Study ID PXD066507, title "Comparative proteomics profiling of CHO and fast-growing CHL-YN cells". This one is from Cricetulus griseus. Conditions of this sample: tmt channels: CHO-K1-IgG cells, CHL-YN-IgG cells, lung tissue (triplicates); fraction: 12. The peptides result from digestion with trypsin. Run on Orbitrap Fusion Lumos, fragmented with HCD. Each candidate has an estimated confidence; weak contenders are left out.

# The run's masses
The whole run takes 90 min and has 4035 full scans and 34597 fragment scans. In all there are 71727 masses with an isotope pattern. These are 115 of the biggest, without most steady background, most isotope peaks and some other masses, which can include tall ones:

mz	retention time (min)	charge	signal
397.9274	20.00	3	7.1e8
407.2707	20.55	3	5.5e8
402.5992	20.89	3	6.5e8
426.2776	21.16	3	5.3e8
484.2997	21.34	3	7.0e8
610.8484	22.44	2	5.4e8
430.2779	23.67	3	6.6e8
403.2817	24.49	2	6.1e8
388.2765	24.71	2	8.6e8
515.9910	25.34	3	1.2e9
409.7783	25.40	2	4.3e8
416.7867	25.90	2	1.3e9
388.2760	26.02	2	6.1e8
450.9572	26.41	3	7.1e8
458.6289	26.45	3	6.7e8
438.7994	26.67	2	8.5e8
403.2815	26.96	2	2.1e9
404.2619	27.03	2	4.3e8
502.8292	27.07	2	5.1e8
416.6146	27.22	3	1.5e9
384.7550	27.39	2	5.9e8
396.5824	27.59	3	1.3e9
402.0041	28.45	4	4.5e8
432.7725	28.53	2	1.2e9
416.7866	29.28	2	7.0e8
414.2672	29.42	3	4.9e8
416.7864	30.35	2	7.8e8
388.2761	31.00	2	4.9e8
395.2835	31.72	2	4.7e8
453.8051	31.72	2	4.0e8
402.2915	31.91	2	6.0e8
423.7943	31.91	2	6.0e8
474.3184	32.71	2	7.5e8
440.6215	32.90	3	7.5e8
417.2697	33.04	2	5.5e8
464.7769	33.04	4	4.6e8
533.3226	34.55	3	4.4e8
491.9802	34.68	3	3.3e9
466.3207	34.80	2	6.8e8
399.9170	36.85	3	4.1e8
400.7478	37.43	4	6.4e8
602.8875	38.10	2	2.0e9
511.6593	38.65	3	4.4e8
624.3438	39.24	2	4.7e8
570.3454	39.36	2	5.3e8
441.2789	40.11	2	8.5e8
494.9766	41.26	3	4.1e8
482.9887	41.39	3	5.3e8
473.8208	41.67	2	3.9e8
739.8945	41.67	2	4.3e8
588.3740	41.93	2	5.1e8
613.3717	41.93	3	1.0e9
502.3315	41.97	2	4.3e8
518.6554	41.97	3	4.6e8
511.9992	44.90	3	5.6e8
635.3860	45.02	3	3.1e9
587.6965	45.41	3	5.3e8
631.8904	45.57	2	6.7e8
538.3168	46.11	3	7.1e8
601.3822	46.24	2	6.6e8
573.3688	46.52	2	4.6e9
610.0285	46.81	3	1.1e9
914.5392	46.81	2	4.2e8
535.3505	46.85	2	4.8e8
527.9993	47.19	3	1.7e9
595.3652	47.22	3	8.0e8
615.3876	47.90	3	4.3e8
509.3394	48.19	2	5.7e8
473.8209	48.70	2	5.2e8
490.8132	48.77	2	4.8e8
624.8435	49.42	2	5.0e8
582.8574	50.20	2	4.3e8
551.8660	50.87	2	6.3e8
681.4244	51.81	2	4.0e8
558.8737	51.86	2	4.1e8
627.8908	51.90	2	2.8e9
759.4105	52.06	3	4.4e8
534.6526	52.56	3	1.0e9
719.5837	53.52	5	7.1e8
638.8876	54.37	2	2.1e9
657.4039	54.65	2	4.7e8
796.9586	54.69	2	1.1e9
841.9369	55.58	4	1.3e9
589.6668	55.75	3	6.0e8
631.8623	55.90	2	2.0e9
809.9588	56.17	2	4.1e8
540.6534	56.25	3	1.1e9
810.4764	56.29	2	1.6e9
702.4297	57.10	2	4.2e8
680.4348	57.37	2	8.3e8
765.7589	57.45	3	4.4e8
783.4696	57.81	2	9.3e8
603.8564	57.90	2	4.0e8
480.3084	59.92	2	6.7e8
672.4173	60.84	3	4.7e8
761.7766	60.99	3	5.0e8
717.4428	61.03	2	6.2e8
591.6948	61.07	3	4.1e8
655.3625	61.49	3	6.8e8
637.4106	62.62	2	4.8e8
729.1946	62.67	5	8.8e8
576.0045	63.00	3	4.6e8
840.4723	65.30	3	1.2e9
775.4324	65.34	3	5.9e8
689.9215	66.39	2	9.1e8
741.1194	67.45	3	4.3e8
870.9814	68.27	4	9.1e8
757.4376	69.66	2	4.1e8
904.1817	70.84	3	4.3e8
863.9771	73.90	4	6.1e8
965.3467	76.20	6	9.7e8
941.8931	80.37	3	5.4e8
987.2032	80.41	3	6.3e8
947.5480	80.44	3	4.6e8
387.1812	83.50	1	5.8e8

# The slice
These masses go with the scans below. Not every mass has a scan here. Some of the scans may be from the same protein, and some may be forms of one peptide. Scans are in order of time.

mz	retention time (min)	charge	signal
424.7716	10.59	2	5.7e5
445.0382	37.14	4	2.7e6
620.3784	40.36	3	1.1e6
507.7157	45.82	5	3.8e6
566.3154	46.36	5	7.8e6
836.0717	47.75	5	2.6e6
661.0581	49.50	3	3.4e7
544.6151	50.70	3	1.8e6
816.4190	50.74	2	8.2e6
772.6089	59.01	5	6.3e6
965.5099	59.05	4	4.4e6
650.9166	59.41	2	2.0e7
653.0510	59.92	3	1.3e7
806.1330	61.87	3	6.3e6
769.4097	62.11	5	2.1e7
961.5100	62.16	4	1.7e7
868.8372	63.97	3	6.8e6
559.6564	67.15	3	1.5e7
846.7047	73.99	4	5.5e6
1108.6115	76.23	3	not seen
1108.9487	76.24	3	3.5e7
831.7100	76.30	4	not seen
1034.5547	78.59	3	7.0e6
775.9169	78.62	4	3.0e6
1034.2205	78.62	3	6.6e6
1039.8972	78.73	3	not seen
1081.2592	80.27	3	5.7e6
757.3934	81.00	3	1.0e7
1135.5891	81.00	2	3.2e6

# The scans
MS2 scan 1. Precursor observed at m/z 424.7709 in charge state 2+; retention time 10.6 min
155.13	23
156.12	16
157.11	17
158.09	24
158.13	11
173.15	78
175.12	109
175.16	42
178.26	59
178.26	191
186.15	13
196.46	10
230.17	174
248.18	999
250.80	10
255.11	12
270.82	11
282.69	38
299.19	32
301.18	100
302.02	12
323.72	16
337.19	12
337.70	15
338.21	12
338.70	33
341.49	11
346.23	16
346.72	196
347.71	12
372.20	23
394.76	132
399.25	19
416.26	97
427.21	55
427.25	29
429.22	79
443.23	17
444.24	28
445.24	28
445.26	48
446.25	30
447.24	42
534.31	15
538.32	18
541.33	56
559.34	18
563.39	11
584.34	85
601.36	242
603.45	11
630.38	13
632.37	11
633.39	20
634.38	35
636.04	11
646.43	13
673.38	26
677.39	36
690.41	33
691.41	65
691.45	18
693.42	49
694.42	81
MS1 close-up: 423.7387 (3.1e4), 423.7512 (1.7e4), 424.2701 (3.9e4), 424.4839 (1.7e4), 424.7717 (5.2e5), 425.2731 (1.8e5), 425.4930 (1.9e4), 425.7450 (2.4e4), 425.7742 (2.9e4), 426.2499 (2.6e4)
Candidate: unknown

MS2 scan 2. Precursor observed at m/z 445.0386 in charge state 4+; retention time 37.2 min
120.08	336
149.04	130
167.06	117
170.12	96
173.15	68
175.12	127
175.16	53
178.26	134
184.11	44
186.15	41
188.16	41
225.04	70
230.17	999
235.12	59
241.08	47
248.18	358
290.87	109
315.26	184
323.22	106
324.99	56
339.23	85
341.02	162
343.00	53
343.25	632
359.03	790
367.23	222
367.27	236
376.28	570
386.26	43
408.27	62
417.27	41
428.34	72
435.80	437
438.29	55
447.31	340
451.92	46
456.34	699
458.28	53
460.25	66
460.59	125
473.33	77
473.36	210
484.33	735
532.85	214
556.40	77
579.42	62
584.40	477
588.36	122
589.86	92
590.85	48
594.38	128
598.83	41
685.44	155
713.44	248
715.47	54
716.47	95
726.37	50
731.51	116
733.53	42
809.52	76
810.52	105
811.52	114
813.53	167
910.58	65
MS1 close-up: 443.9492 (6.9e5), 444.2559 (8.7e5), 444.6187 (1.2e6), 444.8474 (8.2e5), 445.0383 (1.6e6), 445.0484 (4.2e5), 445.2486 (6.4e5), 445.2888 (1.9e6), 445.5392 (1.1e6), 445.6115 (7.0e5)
Candidate: [TMT6plex]-IIQEPPHK[TMT6plex]K[TMT6plex] (firm)
Protein: Transcription elongation regulator 1 (Tcerg1, A0A9J7FCG0)
Matched peaks: 230.17: cleaved tag, 235.12: int. PH, 290.87: y3(3+), 315.26: a1, 323.22: y4(3+), 343.25: b1, 367.27: y2(2+), 376.28: y1, 428.34: a2, 435.80: y3(2+), 456.34: b2, 484.33: y4(2+), 532.85: y5(2+), 556.40: a3, 584.40: b3, 588.36: y6-18(2+), 685.44: a4, 713.44: b4, 733.53: y2

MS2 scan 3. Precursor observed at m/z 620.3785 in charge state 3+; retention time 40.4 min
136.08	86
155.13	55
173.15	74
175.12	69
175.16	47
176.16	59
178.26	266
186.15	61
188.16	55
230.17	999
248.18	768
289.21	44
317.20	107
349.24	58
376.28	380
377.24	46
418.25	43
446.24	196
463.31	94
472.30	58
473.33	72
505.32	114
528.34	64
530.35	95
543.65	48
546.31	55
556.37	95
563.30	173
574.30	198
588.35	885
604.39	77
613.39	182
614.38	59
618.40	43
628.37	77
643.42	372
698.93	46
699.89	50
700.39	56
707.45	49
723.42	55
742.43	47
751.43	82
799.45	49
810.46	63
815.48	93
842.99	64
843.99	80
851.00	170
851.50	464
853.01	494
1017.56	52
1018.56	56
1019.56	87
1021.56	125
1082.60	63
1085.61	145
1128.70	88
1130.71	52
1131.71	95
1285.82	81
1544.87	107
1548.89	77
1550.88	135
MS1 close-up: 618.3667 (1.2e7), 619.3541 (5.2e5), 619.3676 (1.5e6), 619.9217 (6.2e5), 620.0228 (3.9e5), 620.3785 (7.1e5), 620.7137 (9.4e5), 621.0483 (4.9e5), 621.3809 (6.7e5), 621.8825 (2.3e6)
Candidate: [TMT6plex]-SEQPGGLK[TMT6plex]VEK[TMT6plex] (firm)
Protein: Cathepsin D (Ctsd, G3I4W7)
Matched peaks: 230.17: cleaved tag, 289.21: a1, 317.20: b1, 376.28: y1, 418.25: a2, 446.24: b2, 505.32: y2, 546.31: a3, 574.30: b3, 604.39: y3, 614.38: precursor-18(3+), 628.37: b8(2+), 643.42: y8(2+), 698.93: y9-17(2+), 707.45: y9(2+), 742.43: b10(2+), 1285.82: y8

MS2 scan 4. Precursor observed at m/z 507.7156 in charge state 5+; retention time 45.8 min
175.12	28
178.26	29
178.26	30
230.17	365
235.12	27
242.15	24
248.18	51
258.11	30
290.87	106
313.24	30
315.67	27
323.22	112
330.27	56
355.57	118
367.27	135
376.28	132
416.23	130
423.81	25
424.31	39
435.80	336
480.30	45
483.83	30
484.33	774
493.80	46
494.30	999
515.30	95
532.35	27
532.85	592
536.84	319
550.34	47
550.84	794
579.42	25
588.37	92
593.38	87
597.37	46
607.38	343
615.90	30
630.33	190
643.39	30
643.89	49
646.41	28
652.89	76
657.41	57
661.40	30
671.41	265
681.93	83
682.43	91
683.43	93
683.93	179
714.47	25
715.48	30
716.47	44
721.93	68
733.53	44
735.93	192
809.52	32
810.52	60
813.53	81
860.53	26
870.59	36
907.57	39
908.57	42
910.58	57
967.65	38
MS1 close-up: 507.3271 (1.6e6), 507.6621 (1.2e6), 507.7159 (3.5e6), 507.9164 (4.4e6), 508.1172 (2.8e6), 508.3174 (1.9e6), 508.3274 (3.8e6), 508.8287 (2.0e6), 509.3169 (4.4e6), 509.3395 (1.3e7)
Compared with scan 2, the neutral mass is about 757.42 Da heavier. Recurring here: that scan's y1, y2, y2(2+), y3(2+), y3(3+), y4(2+), y4(3+) and y5(2+).
Candidate: [TMT6plex]-ADVDK[TMT6plex]IIQEPPHK[TMT6plex]K[TMT6plex] (firm)
Protein: Transcription elongation regulator 1 (Tcerg1, A0A9J7FCG0)
Matched peaks: 230.17: cleaved tag, 235.12: int. PH, 242.15: int. IQ, 258.11: int. QE, 290.87: y3(3+), 323.22: y4(3+), 355.57: y5(3+), 367.27: y2(2+), 376.28: y1, 416.23: b2, 435.80: y3(2+), 484.33: y4(2+), 494.30: b5(2+), 515.30: b3, 532.85: y5(2+), 550.84: b6(2+), 588.37: y6-18(2+), 597.37: y6(2+), 607.38: b7(2+), 630.33: b4, 652.89: y7-17(2+), 661.40: y7(2+), 671.41: b8(2+), 733.53: y2, 735.93: b9(2+), 870.59: y3, 967.65: y4

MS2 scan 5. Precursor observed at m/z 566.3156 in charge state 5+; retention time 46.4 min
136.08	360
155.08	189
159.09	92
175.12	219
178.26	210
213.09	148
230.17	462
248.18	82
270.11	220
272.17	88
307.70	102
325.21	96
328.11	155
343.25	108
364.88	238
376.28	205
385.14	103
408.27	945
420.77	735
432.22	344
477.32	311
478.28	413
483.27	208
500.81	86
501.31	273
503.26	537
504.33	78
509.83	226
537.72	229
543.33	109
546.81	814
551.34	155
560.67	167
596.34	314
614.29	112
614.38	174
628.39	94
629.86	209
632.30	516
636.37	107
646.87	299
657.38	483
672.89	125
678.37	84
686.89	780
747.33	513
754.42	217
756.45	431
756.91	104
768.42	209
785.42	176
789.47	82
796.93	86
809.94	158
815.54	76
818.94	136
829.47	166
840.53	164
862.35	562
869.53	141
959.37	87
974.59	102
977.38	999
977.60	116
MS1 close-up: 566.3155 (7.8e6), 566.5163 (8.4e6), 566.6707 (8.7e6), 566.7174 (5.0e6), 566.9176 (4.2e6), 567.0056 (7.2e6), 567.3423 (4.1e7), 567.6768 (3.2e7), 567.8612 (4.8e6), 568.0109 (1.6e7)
Candidate: [TMT6plex]-LK[TMT6plex]DWQEGGYTVHDK[TMT6plex]PNPR (firm)
Protein: long-chain-fatty-acid--CoA ligase (LOC100772169, A0A8C2M8S7)
Matched peaks: 136.08: imm(Y), 159.09: imm(W), 175.12: y1, 230.17: cleaved tag, 272.17: y2, 343.25: b1, 364.88: y7(3+), 408.27: b3(2+), 420.77: y5(2+), 478.28: y6(2+), 483.27: y4, 501.31: b4(2+), 546.81: y7(2+), 596.34: y8(2+), 629.86: b6(2+), 646.87: y9(2+), 678.37: b8-17(2+), 686.89: b8(2+), 756.91: y11(2+), 768.42: b9(2+), 785.42: y12(2+), 809.94: b10-18(2+), 815.54: b3, 818.94: b10(2+), 840.53: y5

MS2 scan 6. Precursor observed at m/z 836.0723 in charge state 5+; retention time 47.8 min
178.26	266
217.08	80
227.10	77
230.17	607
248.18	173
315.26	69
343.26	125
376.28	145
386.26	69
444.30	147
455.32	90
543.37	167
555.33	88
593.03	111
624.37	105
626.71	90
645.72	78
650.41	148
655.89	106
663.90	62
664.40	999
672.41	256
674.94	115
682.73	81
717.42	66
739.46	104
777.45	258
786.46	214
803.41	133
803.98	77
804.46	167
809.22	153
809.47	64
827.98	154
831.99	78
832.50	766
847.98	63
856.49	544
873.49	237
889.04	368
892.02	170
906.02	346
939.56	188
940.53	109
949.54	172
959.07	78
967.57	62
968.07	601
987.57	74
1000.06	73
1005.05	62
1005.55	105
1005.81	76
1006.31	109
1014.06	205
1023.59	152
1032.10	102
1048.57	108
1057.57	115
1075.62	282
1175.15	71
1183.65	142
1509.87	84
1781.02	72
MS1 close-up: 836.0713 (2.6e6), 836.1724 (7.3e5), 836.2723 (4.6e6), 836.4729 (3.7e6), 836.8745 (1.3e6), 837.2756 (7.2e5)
Candidate: [TMT6plex]-LTVENSPK[TMT6plex]PETGVSESQGTLGEEEEK[TMT6plex]K[TMT6plex]K[TMT6plex] (firm)
Protein: Density-regulated protein (Denr, A0A8C2N3T0)
Matched peaks: 217.08: int. SE, 227.10: int. PE, 230.17: cleaved tag, 315.26: a1, 343.26: b1, 376.28: y1, 444.30: b2, 455.32: int. PK[TMT6plex], 543.37: b3, 555.33: y8(3+), 593.03: y9(3+), 626.71: y10(3+), 645.72: y11(3+), 655.89: b8-17(2+), 664.40: b8(2+), 672.41: b4, 674.94: y5(2+), 717.42: y13(3+), 739.46: y6(2+), 777.45: b10(2+), 786.46: b5, 803.98: y7(2+), 827.98: b11(2+), 832.50: y8(2+), 847.98: b12-17(2+), 856.49: b12(2+), 873.49: b6, 889.04: y9(2+), 906.02: b13(2+), 939.56: y10(2+), 940.53: b14-18(2+), 949.54: b14(2+), 959.07: y11-18(2+), 968.07: y11(2+), 1005.05: b15-18(2+), 1005.55: b15-18(2+) M+1, 1014.06: b15(2+), 1023.59: y12-17(2+), 1032.10: y12(2+), 1048.57: b16-18(2+), 1057.57: b16(2+), 1075.62: y13(2+), 1175.15: y15-17(2+), 1183.65: y15(2+)

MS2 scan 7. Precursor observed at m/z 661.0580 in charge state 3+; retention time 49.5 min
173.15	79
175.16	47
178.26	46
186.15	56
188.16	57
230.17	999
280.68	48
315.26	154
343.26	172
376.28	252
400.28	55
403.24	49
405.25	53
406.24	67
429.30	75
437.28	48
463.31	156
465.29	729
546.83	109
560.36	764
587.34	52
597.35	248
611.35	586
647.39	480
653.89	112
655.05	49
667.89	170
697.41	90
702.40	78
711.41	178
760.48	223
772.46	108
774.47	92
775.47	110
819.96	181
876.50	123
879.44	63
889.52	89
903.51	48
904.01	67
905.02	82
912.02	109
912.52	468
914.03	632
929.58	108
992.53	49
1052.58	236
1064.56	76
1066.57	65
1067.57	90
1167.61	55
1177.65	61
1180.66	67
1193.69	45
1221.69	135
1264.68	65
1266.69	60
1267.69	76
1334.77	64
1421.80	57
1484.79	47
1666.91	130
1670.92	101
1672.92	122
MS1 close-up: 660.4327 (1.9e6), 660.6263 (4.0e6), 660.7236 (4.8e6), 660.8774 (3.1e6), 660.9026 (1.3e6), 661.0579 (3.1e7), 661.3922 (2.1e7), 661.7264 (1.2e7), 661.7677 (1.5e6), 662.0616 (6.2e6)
Candidate: [TMT6plex]-LGGK[TMT6plex]DYELSPSK[TMT6plex] (firm)
Protein: Cathepsin D (Ctsd, G3I4W7)
Matched peaks: 230.17: cleaved tag, 280.68: y3(2+), 315.26: a1, 343.26: b1, 376.28: y1, 400.28: b2, 429.30: a3, 463.31: y2, 465.29: b5(2+), 546.83: b6(2+), 560.36: y3, 587.34: int. GGK[TMT6plex]D, 611.35: b7(2+), 647.39: y4, 655.05: precursor-18(3+), 667.89: b8(2+), 702.40: b9-18(2+), 711.41: b9(2+), 760.48: y5, 819.96: y11(2+), 889.52: y6, 929.58: b5, 1052.58: y7, 1167.61: y8, 1193.69: a7, 1221.69: b7, 1334.77: b8, 1421.80: b9

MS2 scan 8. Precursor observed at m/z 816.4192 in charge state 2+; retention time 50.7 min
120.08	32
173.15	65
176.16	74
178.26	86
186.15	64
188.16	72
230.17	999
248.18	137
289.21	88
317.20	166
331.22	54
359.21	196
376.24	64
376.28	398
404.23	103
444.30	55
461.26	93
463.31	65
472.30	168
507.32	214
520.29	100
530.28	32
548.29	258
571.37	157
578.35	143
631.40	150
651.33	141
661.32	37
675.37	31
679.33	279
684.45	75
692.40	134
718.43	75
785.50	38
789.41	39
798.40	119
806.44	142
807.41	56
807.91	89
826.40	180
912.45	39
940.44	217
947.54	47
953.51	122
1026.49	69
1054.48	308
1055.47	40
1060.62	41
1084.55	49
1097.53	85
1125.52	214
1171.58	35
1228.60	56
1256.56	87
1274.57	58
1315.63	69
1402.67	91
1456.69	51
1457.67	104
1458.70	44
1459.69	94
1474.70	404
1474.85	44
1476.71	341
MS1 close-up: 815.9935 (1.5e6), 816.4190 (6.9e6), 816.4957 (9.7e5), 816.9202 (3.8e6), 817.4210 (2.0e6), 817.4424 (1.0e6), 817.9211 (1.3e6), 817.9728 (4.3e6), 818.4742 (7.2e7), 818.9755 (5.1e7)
Candidate: [TMT6plex]-SSGSMFNNAMK[TMT6plex] (firm)
Protein: Murinoglobulin-1-like isoform X2 (LOC100772039, A0A9J7H742)
Matched peaks: 120.08: imm(F), 230.17: cleaved tag, 289.21: a1, 317.20: b1, 376.24: a2, 376.28: y1, 404.23: b2, 461.26: b3, 507.32: y2, 520.29: a4, 530.28: b4-18, 548.29: b4, 578.35: y3, 651.33: a5, 661.32: b5-18, 675.37: y4-17, 679.33: b5, 692.40: y4, 789.41: y5-17, 798.40: a6, 806.44: y5, 807.41: precursor-18(2+), 807.91: precursor-17(2+), 826.40: b6, 912.45: a7, 940.44: b7, 953.51: y6, 1026.49: a8, 1054.48: b8, 1084.55: y7, 1097.53: a9, 1125.52: b9, 1171.58: y8, 1228.60: y9, 1256.56: b10, 1315.63: y10

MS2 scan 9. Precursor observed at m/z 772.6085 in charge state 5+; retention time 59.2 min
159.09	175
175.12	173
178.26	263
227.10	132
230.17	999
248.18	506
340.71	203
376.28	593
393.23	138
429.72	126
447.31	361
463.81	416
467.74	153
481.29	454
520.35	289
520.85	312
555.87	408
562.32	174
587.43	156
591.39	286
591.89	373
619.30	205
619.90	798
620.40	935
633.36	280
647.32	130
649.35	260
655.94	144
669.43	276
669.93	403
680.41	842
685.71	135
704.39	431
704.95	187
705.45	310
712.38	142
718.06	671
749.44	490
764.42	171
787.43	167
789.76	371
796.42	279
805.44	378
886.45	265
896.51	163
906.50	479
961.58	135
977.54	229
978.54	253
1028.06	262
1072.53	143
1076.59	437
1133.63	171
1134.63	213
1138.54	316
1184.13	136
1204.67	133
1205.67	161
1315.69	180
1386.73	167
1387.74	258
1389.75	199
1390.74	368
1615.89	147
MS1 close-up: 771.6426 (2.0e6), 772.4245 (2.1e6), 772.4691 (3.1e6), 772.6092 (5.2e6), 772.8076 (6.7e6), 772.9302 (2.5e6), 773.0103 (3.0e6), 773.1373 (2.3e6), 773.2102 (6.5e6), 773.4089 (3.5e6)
Candidate: [TMT6plex]-FGQAATM[Oxidation]EGIGAIGGTPPAFNRPAPGADFAPNK[TMT6plex]R (good)
Protein: Non-POU domain-containing octamer-binding protein (Nono, A0A8C2L8F1)
Matched peaks: 175.12: y1, 230.17: cleaved tag, 481.29: y6(2+), 562.32: b3, 633.36: b4, 685.71: y17(3+), 704.39: b5, 718.06: y18(3+), 787.43: b6-18, 789.76: y21(3+), 805.44: b6, 961.58: y6, 1028.06: y17(2+), 1138.54: b9, 1184.13: y21(2+), 1204.67: y9, 1205.67: y9 M+1, 1315.69: b12-64, 1389.75: y26(2+)
Likely interfering peptide: [TMT6plex]-K[TMT6plex]LPELAAGVAPEPPLPTR [z=3] - 680.41: y6, 906.50: y8, 977.54: y9, 1133.63: y11

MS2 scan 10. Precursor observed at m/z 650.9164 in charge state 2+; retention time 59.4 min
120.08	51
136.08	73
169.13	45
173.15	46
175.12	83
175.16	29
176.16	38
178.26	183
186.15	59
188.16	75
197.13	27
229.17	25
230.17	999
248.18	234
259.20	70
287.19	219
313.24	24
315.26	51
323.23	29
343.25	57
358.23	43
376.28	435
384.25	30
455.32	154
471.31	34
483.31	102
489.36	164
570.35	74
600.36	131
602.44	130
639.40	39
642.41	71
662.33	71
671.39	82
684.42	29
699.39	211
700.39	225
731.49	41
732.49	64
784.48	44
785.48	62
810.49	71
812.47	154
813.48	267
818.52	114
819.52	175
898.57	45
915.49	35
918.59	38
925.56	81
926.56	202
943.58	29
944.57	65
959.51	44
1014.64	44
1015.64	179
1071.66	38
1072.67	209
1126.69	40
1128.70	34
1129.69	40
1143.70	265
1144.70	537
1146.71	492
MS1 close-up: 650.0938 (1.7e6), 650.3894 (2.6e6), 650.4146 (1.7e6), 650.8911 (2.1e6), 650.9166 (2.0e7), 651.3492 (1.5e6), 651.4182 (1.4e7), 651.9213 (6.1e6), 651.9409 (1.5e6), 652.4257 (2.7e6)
Candidate: [TMT6plex]-GPVSELLK[TMT6plex] (firm)
Protein: Cathepsin D (Ctsd, G3I4W7)
Matched peaks: 230.17: cleaved tag, 259.20: a1, 287.19: b1, 376.28: y1, 384.25: b2, 455.32: a3, 483.31: b3, 489.36: y2, 570.35: b4, 602.44: y3, 671.39: a5, 699.39: b5, 731.49: y4, 784.48: a6, 812.47: b6, 818.52: y5, 925.56: b7, 1014.64: y7

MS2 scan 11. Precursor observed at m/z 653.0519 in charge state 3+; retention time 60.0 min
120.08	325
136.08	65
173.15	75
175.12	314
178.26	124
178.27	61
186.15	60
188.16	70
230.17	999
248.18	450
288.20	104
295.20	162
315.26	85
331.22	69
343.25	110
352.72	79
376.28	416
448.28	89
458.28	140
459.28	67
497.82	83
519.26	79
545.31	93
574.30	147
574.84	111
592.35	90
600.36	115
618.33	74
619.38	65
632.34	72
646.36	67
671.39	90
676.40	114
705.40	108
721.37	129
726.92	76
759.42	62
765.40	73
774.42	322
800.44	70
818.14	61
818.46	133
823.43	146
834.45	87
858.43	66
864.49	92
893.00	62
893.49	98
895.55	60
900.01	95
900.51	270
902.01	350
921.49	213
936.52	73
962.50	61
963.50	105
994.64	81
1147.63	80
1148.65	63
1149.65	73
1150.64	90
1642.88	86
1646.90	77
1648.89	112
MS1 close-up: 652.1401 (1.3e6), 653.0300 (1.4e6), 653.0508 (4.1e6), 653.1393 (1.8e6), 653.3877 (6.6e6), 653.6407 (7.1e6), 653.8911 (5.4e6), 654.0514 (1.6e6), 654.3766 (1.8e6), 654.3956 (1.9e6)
Candidate: [TMT6plex]-TNEFLENFK[TMT6plex]K[TMT6plex] (firm)
Protein: Nipsnap homolog 3B (LOC100760938, A0A8C2MY18)
Matched peaks: 120.08: imm(F), 230.17: cleaved tag, 331.22: b1, 376.28: y1, 497.82: y4(2+), 574.30: b3, 721.37: b4, 834.45: b5, 963.50: b6, 994.64: y4
Likely interfering peptide: [TMT6plex]-LDSTQFVLGSSSEK[TMT6plex] [z=3] - 458.28: b2, 545.31: b3, 592.35: y3, 646.36: b4, 774.42: b5, 823.43: y6, 921.49: b6, 936.52: y7

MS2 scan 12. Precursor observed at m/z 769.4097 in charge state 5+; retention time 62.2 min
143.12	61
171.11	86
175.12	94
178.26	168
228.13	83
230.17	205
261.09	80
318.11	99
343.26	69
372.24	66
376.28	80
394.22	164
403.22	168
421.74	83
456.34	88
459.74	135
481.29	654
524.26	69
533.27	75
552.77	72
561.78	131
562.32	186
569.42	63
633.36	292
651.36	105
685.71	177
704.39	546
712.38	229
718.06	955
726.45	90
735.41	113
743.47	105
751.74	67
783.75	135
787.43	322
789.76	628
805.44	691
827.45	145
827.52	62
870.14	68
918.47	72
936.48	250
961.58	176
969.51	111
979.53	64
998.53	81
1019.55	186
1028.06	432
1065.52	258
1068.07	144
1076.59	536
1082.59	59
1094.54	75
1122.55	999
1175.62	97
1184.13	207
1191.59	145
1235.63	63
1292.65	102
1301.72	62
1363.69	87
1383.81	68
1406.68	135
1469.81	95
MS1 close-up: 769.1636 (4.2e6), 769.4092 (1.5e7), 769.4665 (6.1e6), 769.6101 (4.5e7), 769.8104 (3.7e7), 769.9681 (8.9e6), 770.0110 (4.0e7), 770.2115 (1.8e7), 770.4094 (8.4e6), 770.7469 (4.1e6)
Relative to scan 9, the neutral mass is about 15.99 Da lighter. The peaks in common include scan 9's y1, y6, y6(2+), y17(2+), y17(3+), y18(3+), y21(2+) and y21(3+). Shifted by that mass: that scan's b9 to 1122.55.
Candidate: [TMT6plex]-FGQAATMEGIGAIGGTPPAFNRPAPGADFAPNK[TMT6plex]R (firm)
Protein: Non-POU domain-containing octamer-binding protein (Nono, A0A8C2L8F1)
Matched peaks: 143.12: int. GI-28, 171.11: int. GI, 175.12: y1, 228.13: int. GIG, 230.17: cleaved tag, 261.09: int. ME, 318.11: int. MEG, 372.24: y4(2+), 481.29: y6(2+), 562.32: b3, 633.36: b4, 651.36: y10(2+), 685.71: y17(3+), 704.39: b5, 718.06: y18(3+), 726.45: y4-17, 735.41: y12(2+), 743.47: y4, 751.74: y19(3+), 787.43: b6-18, 789.76: y21(3+), 805.44: b6, 827.45: y22(3+), 870.14: y24(3+), 918.47: b7-18, 936.48: b7, 961.58: y6, 979.53: y16(2+), 1019.55: y17-17(2+), 1028.06: y17(2+), 1065.52: b8, 1068.07: y18-17(2+), 1122.55: b9, 1175.62: y21-17(2+), 1184.13: y21(2+), 1235.63: b10, 1292.65: b11, 1301.72: y10, 1363.69: b12, 1469.81: y12

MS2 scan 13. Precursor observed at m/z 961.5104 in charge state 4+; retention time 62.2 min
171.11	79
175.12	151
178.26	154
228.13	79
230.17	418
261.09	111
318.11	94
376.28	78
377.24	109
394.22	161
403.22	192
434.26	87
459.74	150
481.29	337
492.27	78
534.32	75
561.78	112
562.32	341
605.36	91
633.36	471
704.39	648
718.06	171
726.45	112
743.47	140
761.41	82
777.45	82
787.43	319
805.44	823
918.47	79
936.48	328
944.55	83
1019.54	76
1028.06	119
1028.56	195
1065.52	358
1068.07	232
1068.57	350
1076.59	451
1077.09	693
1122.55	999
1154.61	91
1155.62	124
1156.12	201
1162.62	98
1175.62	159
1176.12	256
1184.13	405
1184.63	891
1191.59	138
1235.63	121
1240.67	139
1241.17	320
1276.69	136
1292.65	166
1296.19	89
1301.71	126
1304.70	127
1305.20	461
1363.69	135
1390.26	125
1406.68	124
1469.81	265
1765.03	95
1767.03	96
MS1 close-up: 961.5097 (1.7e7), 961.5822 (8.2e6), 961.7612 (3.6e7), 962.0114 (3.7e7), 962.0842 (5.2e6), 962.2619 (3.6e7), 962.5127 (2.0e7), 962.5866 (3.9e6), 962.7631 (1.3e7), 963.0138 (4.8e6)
The same neutral mass as scan 12, in a different charge state and at about the same time. The peaks in common include that scan's y1, y4, y6(2+), y10, y12, y17(2+), y18(3+) and y21(2+).
Candidate: [TMT6plex]-FGQAATMEGIGAIGGTPPAFNRPAPGADFAPNK[TMT6plex]R (firm)
Protein: Non-POU domain-containing octamer-binding protein (Nono, A0A8C2L8F1)
Matched peaks: 171.11: int. GI, 175.12: y1, 228.13: int. GIG, 230.17: cleaved tag, 261.09: int. ME, 318.11: int. MEG, 377.24: b1, 434.26: b2, 481.29: y6(2+), 534.32: a3, 562.32: b3, 605.36: a4, 633.36: b4, 704.39: b5, 718.06: y18(3+), 726.45: y4-17, 743.47: y4, 777.45: a6, 787.43: b6-18, 805.44: b6, 918.47: b7-18, 936.48: b7, 944.55: y6-17, 1019.54: y17-17(2+), 1028.06: y17(2+), 1028.56: y17(2+) M+1, 1065.52: b8, 1068.07: y18-17(2+), 1068.57: y18-17(2+) M+1, 1122.55: b9, 1155.62: y20(2+), 1156.12: y20(2+) M+1, 1175.62: y21-17(2+), 1176.12: y21-17(2+) M+1, 1184.13: y21(2+), 1184.63: y21(2+) M+1, 1235.63: b10, 1240.67: y22(2+), 1241.17: y22(2+) M+1, 1292.65: b11, 1296.19: y24-17(2+), 1301.71: y10, 1304.70: y24(2+), 1363.69: b12, 1469.81: y12

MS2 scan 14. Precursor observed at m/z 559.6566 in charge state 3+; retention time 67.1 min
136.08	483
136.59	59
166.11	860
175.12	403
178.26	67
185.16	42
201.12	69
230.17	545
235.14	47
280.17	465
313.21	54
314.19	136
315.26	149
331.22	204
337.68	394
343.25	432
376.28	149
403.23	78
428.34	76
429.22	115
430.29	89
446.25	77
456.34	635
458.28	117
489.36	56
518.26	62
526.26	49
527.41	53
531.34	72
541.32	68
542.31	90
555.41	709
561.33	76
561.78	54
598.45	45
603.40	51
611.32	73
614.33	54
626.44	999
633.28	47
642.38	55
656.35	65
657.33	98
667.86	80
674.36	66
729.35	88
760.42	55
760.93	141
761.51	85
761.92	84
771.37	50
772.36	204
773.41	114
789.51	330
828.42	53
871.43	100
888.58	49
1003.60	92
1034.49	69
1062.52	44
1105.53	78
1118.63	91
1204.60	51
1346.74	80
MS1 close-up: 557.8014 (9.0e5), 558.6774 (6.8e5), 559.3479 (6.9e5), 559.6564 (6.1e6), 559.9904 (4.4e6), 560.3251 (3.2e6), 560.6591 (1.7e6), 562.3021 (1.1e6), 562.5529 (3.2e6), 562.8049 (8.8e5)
Candidate: [TMT6plex]-LIVAYVDDLDRR (firm)
Protein: Transcription elongation regulator 1 (Tcerg1, A0A9J7FCG0)
Matched peaks: 136.08: imm(Y), 166.11: y2(2+), 175.12: y1, 230.17: cleaved tag, 280.17: y4(2+), 313.21: y2-18, 314.19: y2-17, 315.26: a1, 331.22: y2, 337.68: y5(2+), 343.25: b1, 428.34: a2, 429.22: y3-17, 446.25: y3, 456.34: b2, 526.26: y8(2+), 527.41: a3, 541.32: y4-18, 542.31: y4-17, 555.41: b3, 561.78: y9(2+), 598.45: a4, 611.32: y10(2+), 626.44: b4, 656.35: y5-18, 657.33: y5-17, 667.86: y11(2+), 674.36: y5, 761.51: a5, 771.37: y6-18, 772.36: y6-17, 789.51: b5, 871.43: y7-17, 888.58: b6, 1003.60: b7, 1034.49: y8-17, 1105.53: y9-17, 1118.63: b8, 1204.60: y10-17, 1346.74: b10

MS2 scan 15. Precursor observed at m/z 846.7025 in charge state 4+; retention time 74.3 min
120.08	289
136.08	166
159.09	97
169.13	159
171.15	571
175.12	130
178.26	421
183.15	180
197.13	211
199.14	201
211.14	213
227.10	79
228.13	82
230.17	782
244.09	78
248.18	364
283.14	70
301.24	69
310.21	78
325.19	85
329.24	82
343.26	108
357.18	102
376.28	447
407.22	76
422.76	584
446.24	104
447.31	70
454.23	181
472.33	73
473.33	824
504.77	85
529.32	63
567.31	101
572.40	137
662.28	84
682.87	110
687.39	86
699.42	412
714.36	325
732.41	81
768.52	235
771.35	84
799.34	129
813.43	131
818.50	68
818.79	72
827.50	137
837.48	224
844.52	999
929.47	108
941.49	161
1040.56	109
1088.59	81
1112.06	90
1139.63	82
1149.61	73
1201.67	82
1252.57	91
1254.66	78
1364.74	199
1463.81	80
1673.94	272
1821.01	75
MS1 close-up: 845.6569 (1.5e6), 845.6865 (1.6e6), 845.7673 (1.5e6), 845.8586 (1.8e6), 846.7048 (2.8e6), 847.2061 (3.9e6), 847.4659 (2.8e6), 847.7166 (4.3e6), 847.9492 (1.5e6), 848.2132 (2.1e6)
Candidate: VVSMDTNLHPLNELFPLVYIEDPK[TMT6plex]TNR (good)
Protein: Murinoglobulin-1-like isoform X2 (LOC100772039, A0A9J7H742)
Matched peaks: 120.08: imm(F), 136.08: imm(Y), 171.15: a2, 175.12: y1, 199.14: b2, 230.17: cleaved tag, 310.21: int. PLV, 325.19: int. PLN, 357.18: int. LNE, 422.76: y5(2+), 454.23: int. PLNE, 567.31: int. PLNEL, 682.87: y9(2+), 732.41: y10(2+), 827.50: y5-17, 837.48: y12(2+), 844.52: y5, 1088.59: y7, 1201.67: y8, 1364.74: y9, 1463.81: y10, 1673.94: y12, 1821.01: y13

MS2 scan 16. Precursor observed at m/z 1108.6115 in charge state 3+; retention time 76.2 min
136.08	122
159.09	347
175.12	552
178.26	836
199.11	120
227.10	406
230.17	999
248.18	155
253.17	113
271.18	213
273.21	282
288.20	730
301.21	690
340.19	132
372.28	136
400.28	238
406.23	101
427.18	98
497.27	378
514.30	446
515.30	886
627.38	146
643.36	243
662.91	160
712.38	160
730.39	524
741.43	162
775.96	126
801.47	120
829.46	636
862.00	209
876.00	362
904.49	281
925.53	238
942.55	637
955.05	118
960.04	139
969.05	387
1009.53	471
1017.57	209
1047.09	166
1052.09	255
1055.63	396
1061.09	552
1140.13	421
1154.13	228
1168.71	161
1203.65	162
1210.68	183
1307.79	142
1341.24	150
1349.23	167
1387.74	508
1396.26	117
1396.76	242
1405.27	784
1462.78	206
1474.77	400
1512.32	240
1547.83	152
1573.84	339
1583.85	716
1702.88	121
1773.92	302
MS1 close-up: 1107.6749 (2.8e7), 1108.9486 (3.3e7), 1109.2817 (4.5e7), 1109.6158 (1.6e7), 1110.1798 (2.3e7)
Candidate: [TMT6plex]-AVDQSVLLLRPEAEVSPSWIYNLPEIR (firm)
Protein: Murinoglobulin-1-like isoform X2 (LOC100772039, A0A9J7H742)
Matched peaks: 136.08: imm(Y), 159.09: imm(W), 175.12: y1, 199.11: int. PE-28, 227.10: int. PE, 230.17: cleaved tag, 271.18: y2-17, 273.21: a1, 288.20: y2, 301.21: b1, 340.19: int. LPE, 372.28: a2, 400.28: b2, 427.18: int. PEAE, 497.27: y4-17, 514.30: y4, 515.30: b3, 627.38: y5, 643.36: b4, 662.91: b10(2+), 712.38: b5-18, 730.39: b5, 741.43: y6, 775.96: b12(2+), 801.47: a6, 829.46: b6, 876.00: b14(2+), 904.49: y7, 925.53: b15(2+), 942.55: b7, 960.04: b16-18(2+), 969.05: b16(2+), 1017.57: y8, 1052.09: b18-18(2+), 1055.63: b8, 1061.09: b18(2+), 1154.13: b19(2+), 1168.71: b9, 1203.65: y9, 1210.68: b20(2+), 1307.79: b10-17, 1341.24: y23(2+), 1349.23: b22(2+), 1387.74: y11, 1396.26: y24-18(2+), 1396.76: b23-18(2+), 1405.27: y24(2+), 1462.78: y25(2+), 1474.77: y12, 1512.32: y26(2+), 1573.84: y13, 1702.88: y14, 1773.92: y15

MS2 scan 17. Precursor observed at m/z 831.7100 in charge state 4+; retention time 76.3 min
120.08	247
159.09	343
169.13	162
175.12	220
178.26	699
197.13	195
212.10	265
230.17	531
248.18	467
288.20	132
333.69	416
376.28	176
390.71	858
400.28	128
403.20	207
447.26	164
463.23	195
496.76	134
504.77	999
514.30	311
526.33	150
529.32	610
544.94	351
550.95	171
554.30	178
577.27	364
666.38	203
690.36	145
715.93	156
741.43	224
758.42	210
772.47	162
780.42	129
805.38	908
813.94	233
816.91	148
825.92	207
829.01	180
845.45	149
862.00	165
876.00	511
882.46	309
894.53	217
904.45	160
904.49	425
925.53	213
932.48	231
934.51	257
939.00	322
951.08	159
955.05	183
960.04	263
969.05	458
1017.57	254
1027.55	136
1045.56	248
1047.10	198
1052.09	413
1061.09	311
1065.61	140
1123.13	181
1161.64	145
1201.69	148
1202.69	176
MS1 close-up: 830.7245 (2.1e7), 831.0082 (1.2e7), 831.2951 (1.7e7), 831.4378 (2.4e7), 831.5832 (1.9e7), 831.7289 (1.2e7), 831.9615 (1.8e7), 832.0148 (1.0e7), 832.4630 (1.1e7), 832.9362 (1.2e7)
Same neutral mass as scan 16, at another charge and at about the same time. Shared peaks include that scan's b16(2+), b18(2+), y1, y2, y4, y6, y7 and y8.
Candidate: [TMT6plex]-AVDQSVLLLRPEAEVSPSWIYNLPEIR (good)
Protein: Murinoglobulin-1-like isoform X2 (LOC100772039, A0A9J7H742)
Matched peaks: 159.09: imm(W), 175.12: y1, 230.17: cleaved tag, 288.20: y2, 400.28: b2, 514.30: y4, 577.27: int. WIYN, 741.43: y6, 876.00: b14(2+), 904.49: y7, 925.53: b15(2+), 960.04: b16-18(2+), 969.05: b16(2+), 1017.57: y8, 1052.09: b18-18(2+), 1061.09: b18(2+)

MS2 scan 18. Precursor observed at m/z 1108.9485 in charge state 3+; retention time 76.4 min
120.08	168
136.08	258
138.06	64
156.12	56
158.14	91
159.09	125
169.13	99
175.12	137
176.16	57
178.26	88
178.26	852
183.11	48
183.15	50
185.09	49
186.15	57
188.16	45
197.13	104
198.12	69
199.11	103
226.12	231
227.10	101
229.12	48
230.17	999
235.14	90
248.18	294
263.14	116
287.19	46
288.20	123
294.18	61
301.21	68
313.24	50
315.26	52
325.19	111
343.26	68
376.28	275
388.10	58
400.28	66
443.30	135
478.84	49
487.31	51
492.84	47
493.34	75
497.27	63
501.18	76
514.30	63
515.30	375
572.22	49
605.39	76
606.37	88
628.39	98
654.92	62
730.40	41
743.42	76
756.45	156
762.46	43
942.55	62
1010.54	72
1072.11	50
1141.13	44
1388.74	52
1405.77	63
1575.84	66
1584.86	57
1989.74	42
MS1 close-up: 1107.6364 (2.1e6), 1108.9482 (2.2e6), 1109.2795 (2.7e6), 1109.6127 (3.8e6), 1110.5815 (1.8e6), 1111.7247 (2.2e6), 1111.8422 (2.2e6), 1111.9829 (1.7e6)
Candidate: [TMT6plex]-AVDQSVLLLRPEAEVSPSWIYNLPEIR as its M+1 isotope (good)
Protein: Murinoglobulin-1-like isoform X2 (LOC100772039, A0A9J7H742)
Matched peaks: 136.08: imm(Y), 159.09: imm(W), 175.12: y1, 230.17: cleaved tag, 288.20: y2, 301.21: b1, 400.28: b2, 487.31: a3, 497.27: y4-17, 514.30: y4, 515.30: b3, 730.40: b5, 942.55: b7, 1405.77: b23(2+)

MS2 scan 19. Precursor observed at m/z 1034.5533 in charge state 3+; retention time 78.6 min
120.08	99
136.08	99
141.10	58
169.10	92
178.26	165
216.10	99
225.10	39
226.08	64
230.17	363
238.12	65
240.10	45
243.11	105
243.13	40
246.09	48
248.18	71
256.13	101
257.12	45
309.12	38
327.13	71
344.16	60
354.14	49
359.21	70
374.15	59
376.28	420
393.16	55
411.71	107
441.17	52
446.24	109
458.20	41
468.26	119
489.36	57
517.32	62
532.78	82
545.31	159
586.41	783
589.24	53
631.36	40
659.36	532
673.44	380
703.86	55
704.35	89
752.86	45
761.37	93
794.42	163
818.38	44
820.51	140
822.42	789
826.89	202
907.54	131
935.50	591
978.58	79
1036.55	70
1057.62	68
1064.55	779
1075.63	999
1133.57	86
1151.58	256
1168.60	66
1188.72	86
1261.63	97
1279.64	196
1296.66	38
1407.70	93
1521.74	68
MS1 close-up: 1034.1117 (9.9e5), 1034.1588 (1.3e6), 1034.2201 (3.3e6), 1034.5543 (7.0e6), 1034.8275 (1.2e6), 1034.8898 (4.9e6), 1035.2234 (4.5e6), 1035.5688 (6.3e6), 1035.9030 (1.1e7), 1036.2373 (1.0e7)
Candidate: [TMT6plex]-ESVNYLESQQNMFLIPASFSPLK[TMT6plex] as its M+1 isotope (firm)
Protein: Nipsnap homolog 3B (LOC100760938, A0A8C2MY18)
Matched peaks: 120.08: imm(F), 136.08: imm(Y), 141.10: int. PA-28, 169.10: int. PA, 216.10: int. SQ, 230.17: cleaved tag, 238.12: int. PAS-18, 243.11: int. QN, 243.13: int. LE, 246.09: int. NM, 256.13: int. PAS, 257.12: int. QQ, 344.16: int. SQQ, 359.21: b1, 374.15: int. QNM, 376.28: y1, 393.16: int. NMF, 446.24: b2, 458.20: int. SQQN, 489.36: y2, 517.32: a3, 545.31: b3, 586.41: y3, 631.36: a4, 659.36: b4, 673.44: y4, 794.42: a5, 820.51: y5, 822.42: b5, 907.54: y6, 935.50: b6, 978.58: y7, 1036.55: a7, 1057.62: y8-18, 1064.55: b7, 1075.63: y8, 1133.57: b8-18, 1151.58: b8, 1188.72: y9, 1261.63: b9-18, 1279.64: b9, 1407.70: b10, 1521.74: b11

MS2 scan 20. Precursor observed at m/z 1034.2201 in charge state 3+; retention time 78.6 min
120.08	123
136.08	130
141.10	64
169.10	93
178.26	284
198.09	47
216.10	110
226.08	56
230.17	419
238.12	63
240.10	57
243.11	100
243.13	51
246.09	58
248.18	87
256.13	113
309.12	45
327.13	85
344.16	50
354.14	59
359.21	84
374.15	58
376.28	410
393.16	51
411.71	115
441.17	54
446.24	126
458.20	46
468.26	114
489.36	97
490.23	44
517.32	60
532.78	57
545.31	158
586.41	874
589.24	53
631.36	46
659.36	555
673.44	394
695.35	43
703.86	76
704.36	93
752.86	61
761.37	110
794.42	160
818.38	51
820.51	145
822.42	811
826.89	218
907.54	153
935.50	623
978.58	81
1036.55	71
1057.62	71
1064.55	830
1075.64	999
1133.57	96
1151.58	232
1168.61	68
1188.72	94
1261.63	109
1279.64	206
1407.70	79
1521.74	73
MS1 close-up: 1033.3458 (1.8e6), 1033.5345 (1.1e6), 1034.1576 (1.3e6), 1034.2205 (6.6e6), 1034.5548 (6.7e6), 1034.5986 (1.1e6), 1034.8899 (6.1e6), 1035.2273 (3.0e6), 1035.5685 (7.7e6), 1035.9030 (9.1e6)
Candidate: [TMT6plex]-ESVNYLESQQNMFLIPASFSPLK[TMT6plex] (firm)
Protein: Nipsnap homolog 3B (LOC100760938, A0A8C2MY18)
Matched peaks: 120.08: imm(F), 136.08: imm(Y), 141.10: int. PA-28, 169.10: int. PA, 198.09: int. SQ-18, 216.10: int. SQ, 230.17: cleaved tag, 238.12: int. PAS-18, 243.11: int. QN, 243.13: int. LE, 246.09: int. NM, 256.13: int. PAS, 344.16: int. SQQ, 359.21: b1, 374.15: int. QNM, 376.28: y1, 393.16: int. NMF, 446.24: b2, 458.20: int. SQQN, 489.36: y2, 490.23: int. PASFS, 517.32: a3, 545.31: b3, 586.41: y3, 631.36: a4, 659.36: b4, 673.44: y4, 794.42: a5, 820.51: y5, 822.42: b5, 907.54: y6, 935.50: b6, 978.58: y7, 1036.55: a7, 1057.62: y8-18, 1064.55: b7, 1075.64: y8, 1133.57: b8-18, 1151.58: b8, 1188.72: y9, 1261.63: b9-18, 1279.64: b9, 1407.70: b10, 1521.74: b11

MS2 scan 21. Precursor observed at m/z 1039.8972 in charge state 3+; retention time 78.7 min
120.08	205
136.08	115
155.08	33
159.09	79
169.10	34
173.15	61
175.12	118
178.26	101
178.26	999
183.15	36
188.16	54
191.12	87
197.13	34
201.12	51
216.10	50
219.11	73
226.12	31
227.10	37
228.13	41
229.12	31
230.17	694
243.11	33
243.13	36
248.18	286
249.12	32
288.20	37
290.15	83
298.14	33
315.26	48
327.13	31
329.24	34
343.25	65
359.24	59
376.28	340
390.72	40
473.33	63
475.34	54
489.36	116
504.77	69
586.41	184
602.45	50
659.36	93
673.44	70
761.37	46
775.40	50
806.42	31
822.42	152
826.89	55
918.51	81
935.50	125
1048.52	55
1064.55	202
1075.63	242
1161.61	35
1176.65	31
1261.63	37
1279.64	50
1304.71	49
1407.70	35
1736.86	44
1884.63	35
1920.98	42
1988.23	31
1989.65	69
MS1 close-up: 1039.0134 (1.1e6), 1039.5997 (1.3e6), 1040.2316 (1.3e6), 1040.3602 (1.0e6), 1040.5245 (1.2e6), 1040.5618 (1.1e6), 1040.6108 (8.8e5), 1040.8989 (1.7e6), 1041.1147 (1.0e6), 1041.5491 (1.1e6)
Candidate: [TMT6plex]-ESVNYLESQQNM[Oxidation]FLIPASFSPLK[TMT6plex] as its M+1 isotope (good)
Protein: Nipsnap homolog 3B (LOC100760938, A0A8C2MY18)
Matched peaks: 120.08: imm(F), 136.08: imm(Y), 230.17: cleaved tag, 376.28: y1, 489.36: y2, 586.41: y3, 659.36: b4, 673.44: y4, 822.42: b5, 935.50: b6, 1064.55: b7, 1075.63: y8, 1261.63: b9-18, 1279.64: b9, 1407.70: b10

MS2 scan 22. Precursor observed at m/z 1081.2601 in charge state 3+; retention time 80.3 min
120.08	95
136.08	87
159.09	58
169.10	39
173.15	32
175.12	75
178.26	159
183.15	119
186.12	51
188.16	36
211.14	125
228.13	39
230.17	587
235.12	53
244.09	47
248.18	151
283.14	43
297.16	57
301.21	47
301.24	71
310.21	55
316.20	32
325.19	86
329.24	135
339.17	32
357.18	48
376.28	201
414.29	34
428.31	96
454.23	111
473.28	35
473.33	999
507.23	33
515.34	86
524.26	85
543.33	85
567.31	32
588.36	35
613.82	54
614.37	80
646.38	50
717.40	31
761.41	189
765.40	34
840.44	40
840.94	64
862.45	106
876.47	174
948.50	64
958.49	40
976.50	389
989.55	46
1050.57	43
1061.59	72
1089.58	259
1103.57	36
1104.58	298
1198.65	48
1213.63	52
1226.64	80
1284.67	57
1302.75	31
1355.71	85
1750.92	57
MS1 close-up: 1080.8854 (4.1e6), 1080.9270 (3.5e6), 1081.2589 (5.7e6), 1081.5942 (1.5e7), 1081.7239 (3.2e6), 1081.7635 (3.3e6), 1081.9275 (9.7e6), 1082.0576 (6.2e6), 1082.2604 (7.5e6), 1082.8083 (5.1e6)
Candidate: [TMT6plex]-VVSMDTNLHPLNELFPLVYIEDPK[TMT6plex] (firm)
Protein: Murinoglobulin-1-like isoform X2 (LOC100772039, A0A9J7H742)
Matched peaks: 120.08: imm(F), 136.08: imm(Y), 183.15: int. PL-28, 211.14: int. PL, 228.13: int. NL, 230.17: cleaved tag, 235.12: int. HP, 244.09: int. NE, 301.24: a1, 310.21: int. PLV, 325.19: int. PLN, 329.24: b1, 339.17: int. LNE-18, 357.18: int. LNE, 376.28: y1, 428.31: b2, 454.23: int. PLNE, 473.28: int. PLVY, 473.33: y2, 515.34: b3, 567.31: int. PLNEL, 588.36: y3, 613.82: b9(2+), 646.38: b4, 717.40: y4, 761.41: b5, 840.44: b13(2+), 840.94: b13(2+) M+1, 862.45: b6, 948.50: a7, 958.49: b7-18, 976.50: b7, 1061.59: a8, 1089.58: b8, 1198.65: a9, 1226.64: b9, 1302.75: y9, 1355.71: y21-17(2+)

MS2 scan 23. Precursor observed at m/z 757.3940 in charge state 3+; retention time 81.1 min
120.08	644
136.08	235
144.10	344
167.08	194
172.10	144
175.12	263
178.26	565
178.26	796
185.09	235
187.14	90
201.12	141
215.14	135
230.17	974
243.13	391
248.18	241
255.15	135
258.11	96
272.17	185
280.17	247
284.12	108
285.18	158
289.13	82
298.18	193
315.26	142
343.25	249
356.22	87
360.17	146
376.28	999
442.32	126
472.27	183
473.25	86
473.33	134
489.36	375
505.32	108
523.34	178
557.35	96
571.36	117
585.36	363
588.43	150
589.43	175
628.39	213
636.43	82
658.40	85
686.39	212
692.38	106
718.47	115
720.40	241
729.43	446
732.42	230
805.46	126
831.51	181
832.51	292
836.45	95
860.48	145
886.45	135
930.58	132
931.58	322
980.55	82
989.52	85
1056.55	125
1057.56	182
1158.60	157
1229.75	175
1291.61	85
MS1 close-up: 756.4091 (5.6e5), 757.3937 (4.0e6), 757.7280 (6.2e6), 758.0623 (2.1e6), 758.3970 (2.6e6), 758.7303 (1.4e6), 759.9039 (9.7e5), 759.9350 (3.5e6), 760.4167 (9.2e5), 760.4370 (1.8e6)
Candidate: [TMT6plex]-QNLFQEADDFLSTFLPR (firm)
Protein: Proteasome activator complex subunit 2 (Psme2, G3HDE3)
Matched peaks: 120.08: imm(F), 175.12: y1, 230.17: cleaved tag, 255.15: y2-17, 272.17: y2, 472.27: b2, 557.35: a3, 585.36: b3, 720.40: y6, 732.42: b4, 860.48: b5, 980.55: y8, 989.52: b6

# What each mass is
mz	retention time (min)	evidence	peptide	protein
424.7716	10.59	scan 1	unassigned	-
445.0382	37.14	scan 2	[TMT6plex]-IIQEPPHK[TMT6plex]K[TMT6plex]	Tcerg1
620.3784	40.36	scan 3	[TMT6plex]-SEQPGGLK[TMT6plex]VEK[TMT6plex]	Ctsd
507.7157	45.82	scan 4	[TMT6plex]-ADVDK[TMT6plex]IIQEPPHK[TMT6plex]K[TMT6plex]	Tcerg1
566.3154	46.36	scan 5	[TMT6plex]-LK[TMT6plex]DWQEGGYTVHDK[TMT6plex]PNPR	long-chain-fatty-acid--CoA ligase (A0A8C2M8S7)
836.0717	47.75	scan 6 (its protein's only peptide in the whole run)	[TMT6plex]-LTVENSPK[TMT6plex]PETGVSESQGTLGEEEEK[TMT6plex]K[TMT6plex]K[TMT6plex]	Denr (rests on one peptide)
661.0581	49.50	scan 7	[TMT6plex]-LGGK[TMT6plex]DYELSPSK[TMT6plex]	Ctsd
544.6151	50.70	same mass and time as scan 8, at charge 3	[TMT6plex]-SSGSMFNNAMK[TMT6plex]	Murinoglobulin-1-like isoform X2 (A0A9J7H742)
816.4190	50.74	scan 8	[TMT6plex]-SSGSMFNNAMK[TMT6plex]	Murinoglobulin-1-like isoform X2 (A0A9J7H742)
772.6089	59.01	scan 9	[TMT6plex]-FGQAATM[Oxidation]EGIGAIGGTPPAFNRPAPGADFAPNK[TMT6plex]R	Nono
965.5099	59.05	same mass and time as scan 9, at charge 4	[TMT6plex]-FGQAATM[Oxidation]EGIGAIGGTPPAFNRPAPGADFAPNK[TMT6plex]R	Nono
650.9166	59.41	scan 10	[TMT6plex]-GPVSELLK[TMT6plex]	Ctsd
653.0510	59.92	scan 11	[TMT6plex]-TNEFLENFK[TMT6plex]K[TMT6plex]	Nipsnap homolog 3B (A0A8C2MY18)
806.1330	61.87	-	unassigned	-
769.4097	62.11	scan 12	[TMT6plex]-FGQAATMEGIGAIGGTPPAFNRPAPGADFAPNK[TMT6plex]R	Nono
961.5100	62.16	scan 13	[TMT6plex]-FGQAATMEGIGAIGGTPPAFNRPAPGADFAPNK[TMT6plex]R	Nono
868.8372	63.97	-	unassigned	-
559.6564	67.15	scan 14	[TMT6plex]-LIVAYVDDLDRR	Tcerg1
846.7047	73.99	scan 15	VVSMDTNLHPLNELFPLVYIEDPK[TMT6plex]TNR	Murinoglobulin-1-like isoform X2 (A0A9J7H742)
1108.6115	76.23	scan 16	[TMT6plex]-AVDQSVLLLRPEAEVSPSWIYNLPEIR	Murinoglobulin-1-like isoform X2 (A0A9J7H742)
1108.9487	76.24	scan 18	[TMT6plex]-AVDQSVLLLRPEAEVSPSWIYNLPEIR as its M+1 isotope	Murinoglobulin-1-like isoform X2 (A0A9J7H742)
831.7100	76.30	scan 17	[TMT6plex]-AVDQSVLLLRPEAEVSPSWIYNLPEIR	Murinoglobulin-1-like isoform X2 (A0A9J7H742)
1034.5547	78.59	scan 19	[TMT6plex]-ESVNYLESQQNMFLIPASFSPLK[TMT6plex] as its M+1 isotope	Nipsnap homolog 3B (A0A8C2MY18)
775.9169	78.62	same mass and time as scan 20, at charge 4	[TMT6plex]-ESVNYLESQQNMFLIPASFSPLK[TMT6plex]	Nipsnap homolog 3B (A0A8C2MY18)
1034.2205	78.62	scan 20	[TMT6plex]-ESVNYLESQQNMFLIPASFSPLK[TMT6plex]	Nipsnap homolog 3B (A0A8C2MY18)
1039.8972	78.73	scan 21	[TMT6plex]-ESVNYLESQQNM[Oxidation]FLIPASFSPLK[TMT6plex] as its M+1 isotope	Nipsnap homolog 3B (A0A8C2MY18)
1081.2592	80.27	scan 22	[TMT6plex]-VVSMDTNLHPLNELFPLVYIEDPK[TMT6plex]	Murinoglobulin-1-like isoform X2 (A0A9J7H742)
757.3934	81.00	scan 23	[TMT6plex]-QNLFQEADDFLSTFLPR	Psme2
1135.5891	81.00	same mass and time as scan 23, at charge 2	[TMT6plex]-QNLFQEADDFLSTFLPR	Psme2

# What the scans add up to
- Scans 2, 4 and 14: 3 peptides of Transcription elongation regulator 1 (Tcerg1, A0A9J7FCG0). These scans cover residues 572-585 and 1093-1104 of its 1121 residues.
- Scans 3, 7 and 10: 3 peptides of Cathepsin D (Ctsd, G3I4W7). These scans cover residues 65-72, 162-172 and 338-349 of its 408 residues.
- Scans 8, 15, 16, 17, 18 and 22: 4 peptides of Murinoglobulin-1-like isoform X2 (LOC100772039, A0A9J7H742). These scans cover residues 153-179, 602-628 and 1081-1091 of its 1494 residues.
- Scans 11, 19, 20 and 21: 2 peptides of Nipsnap homolog 3B (LOC100760938, A0A8C2MY18). These scans cover residues 49-58 and 225-247 of its 247 residues.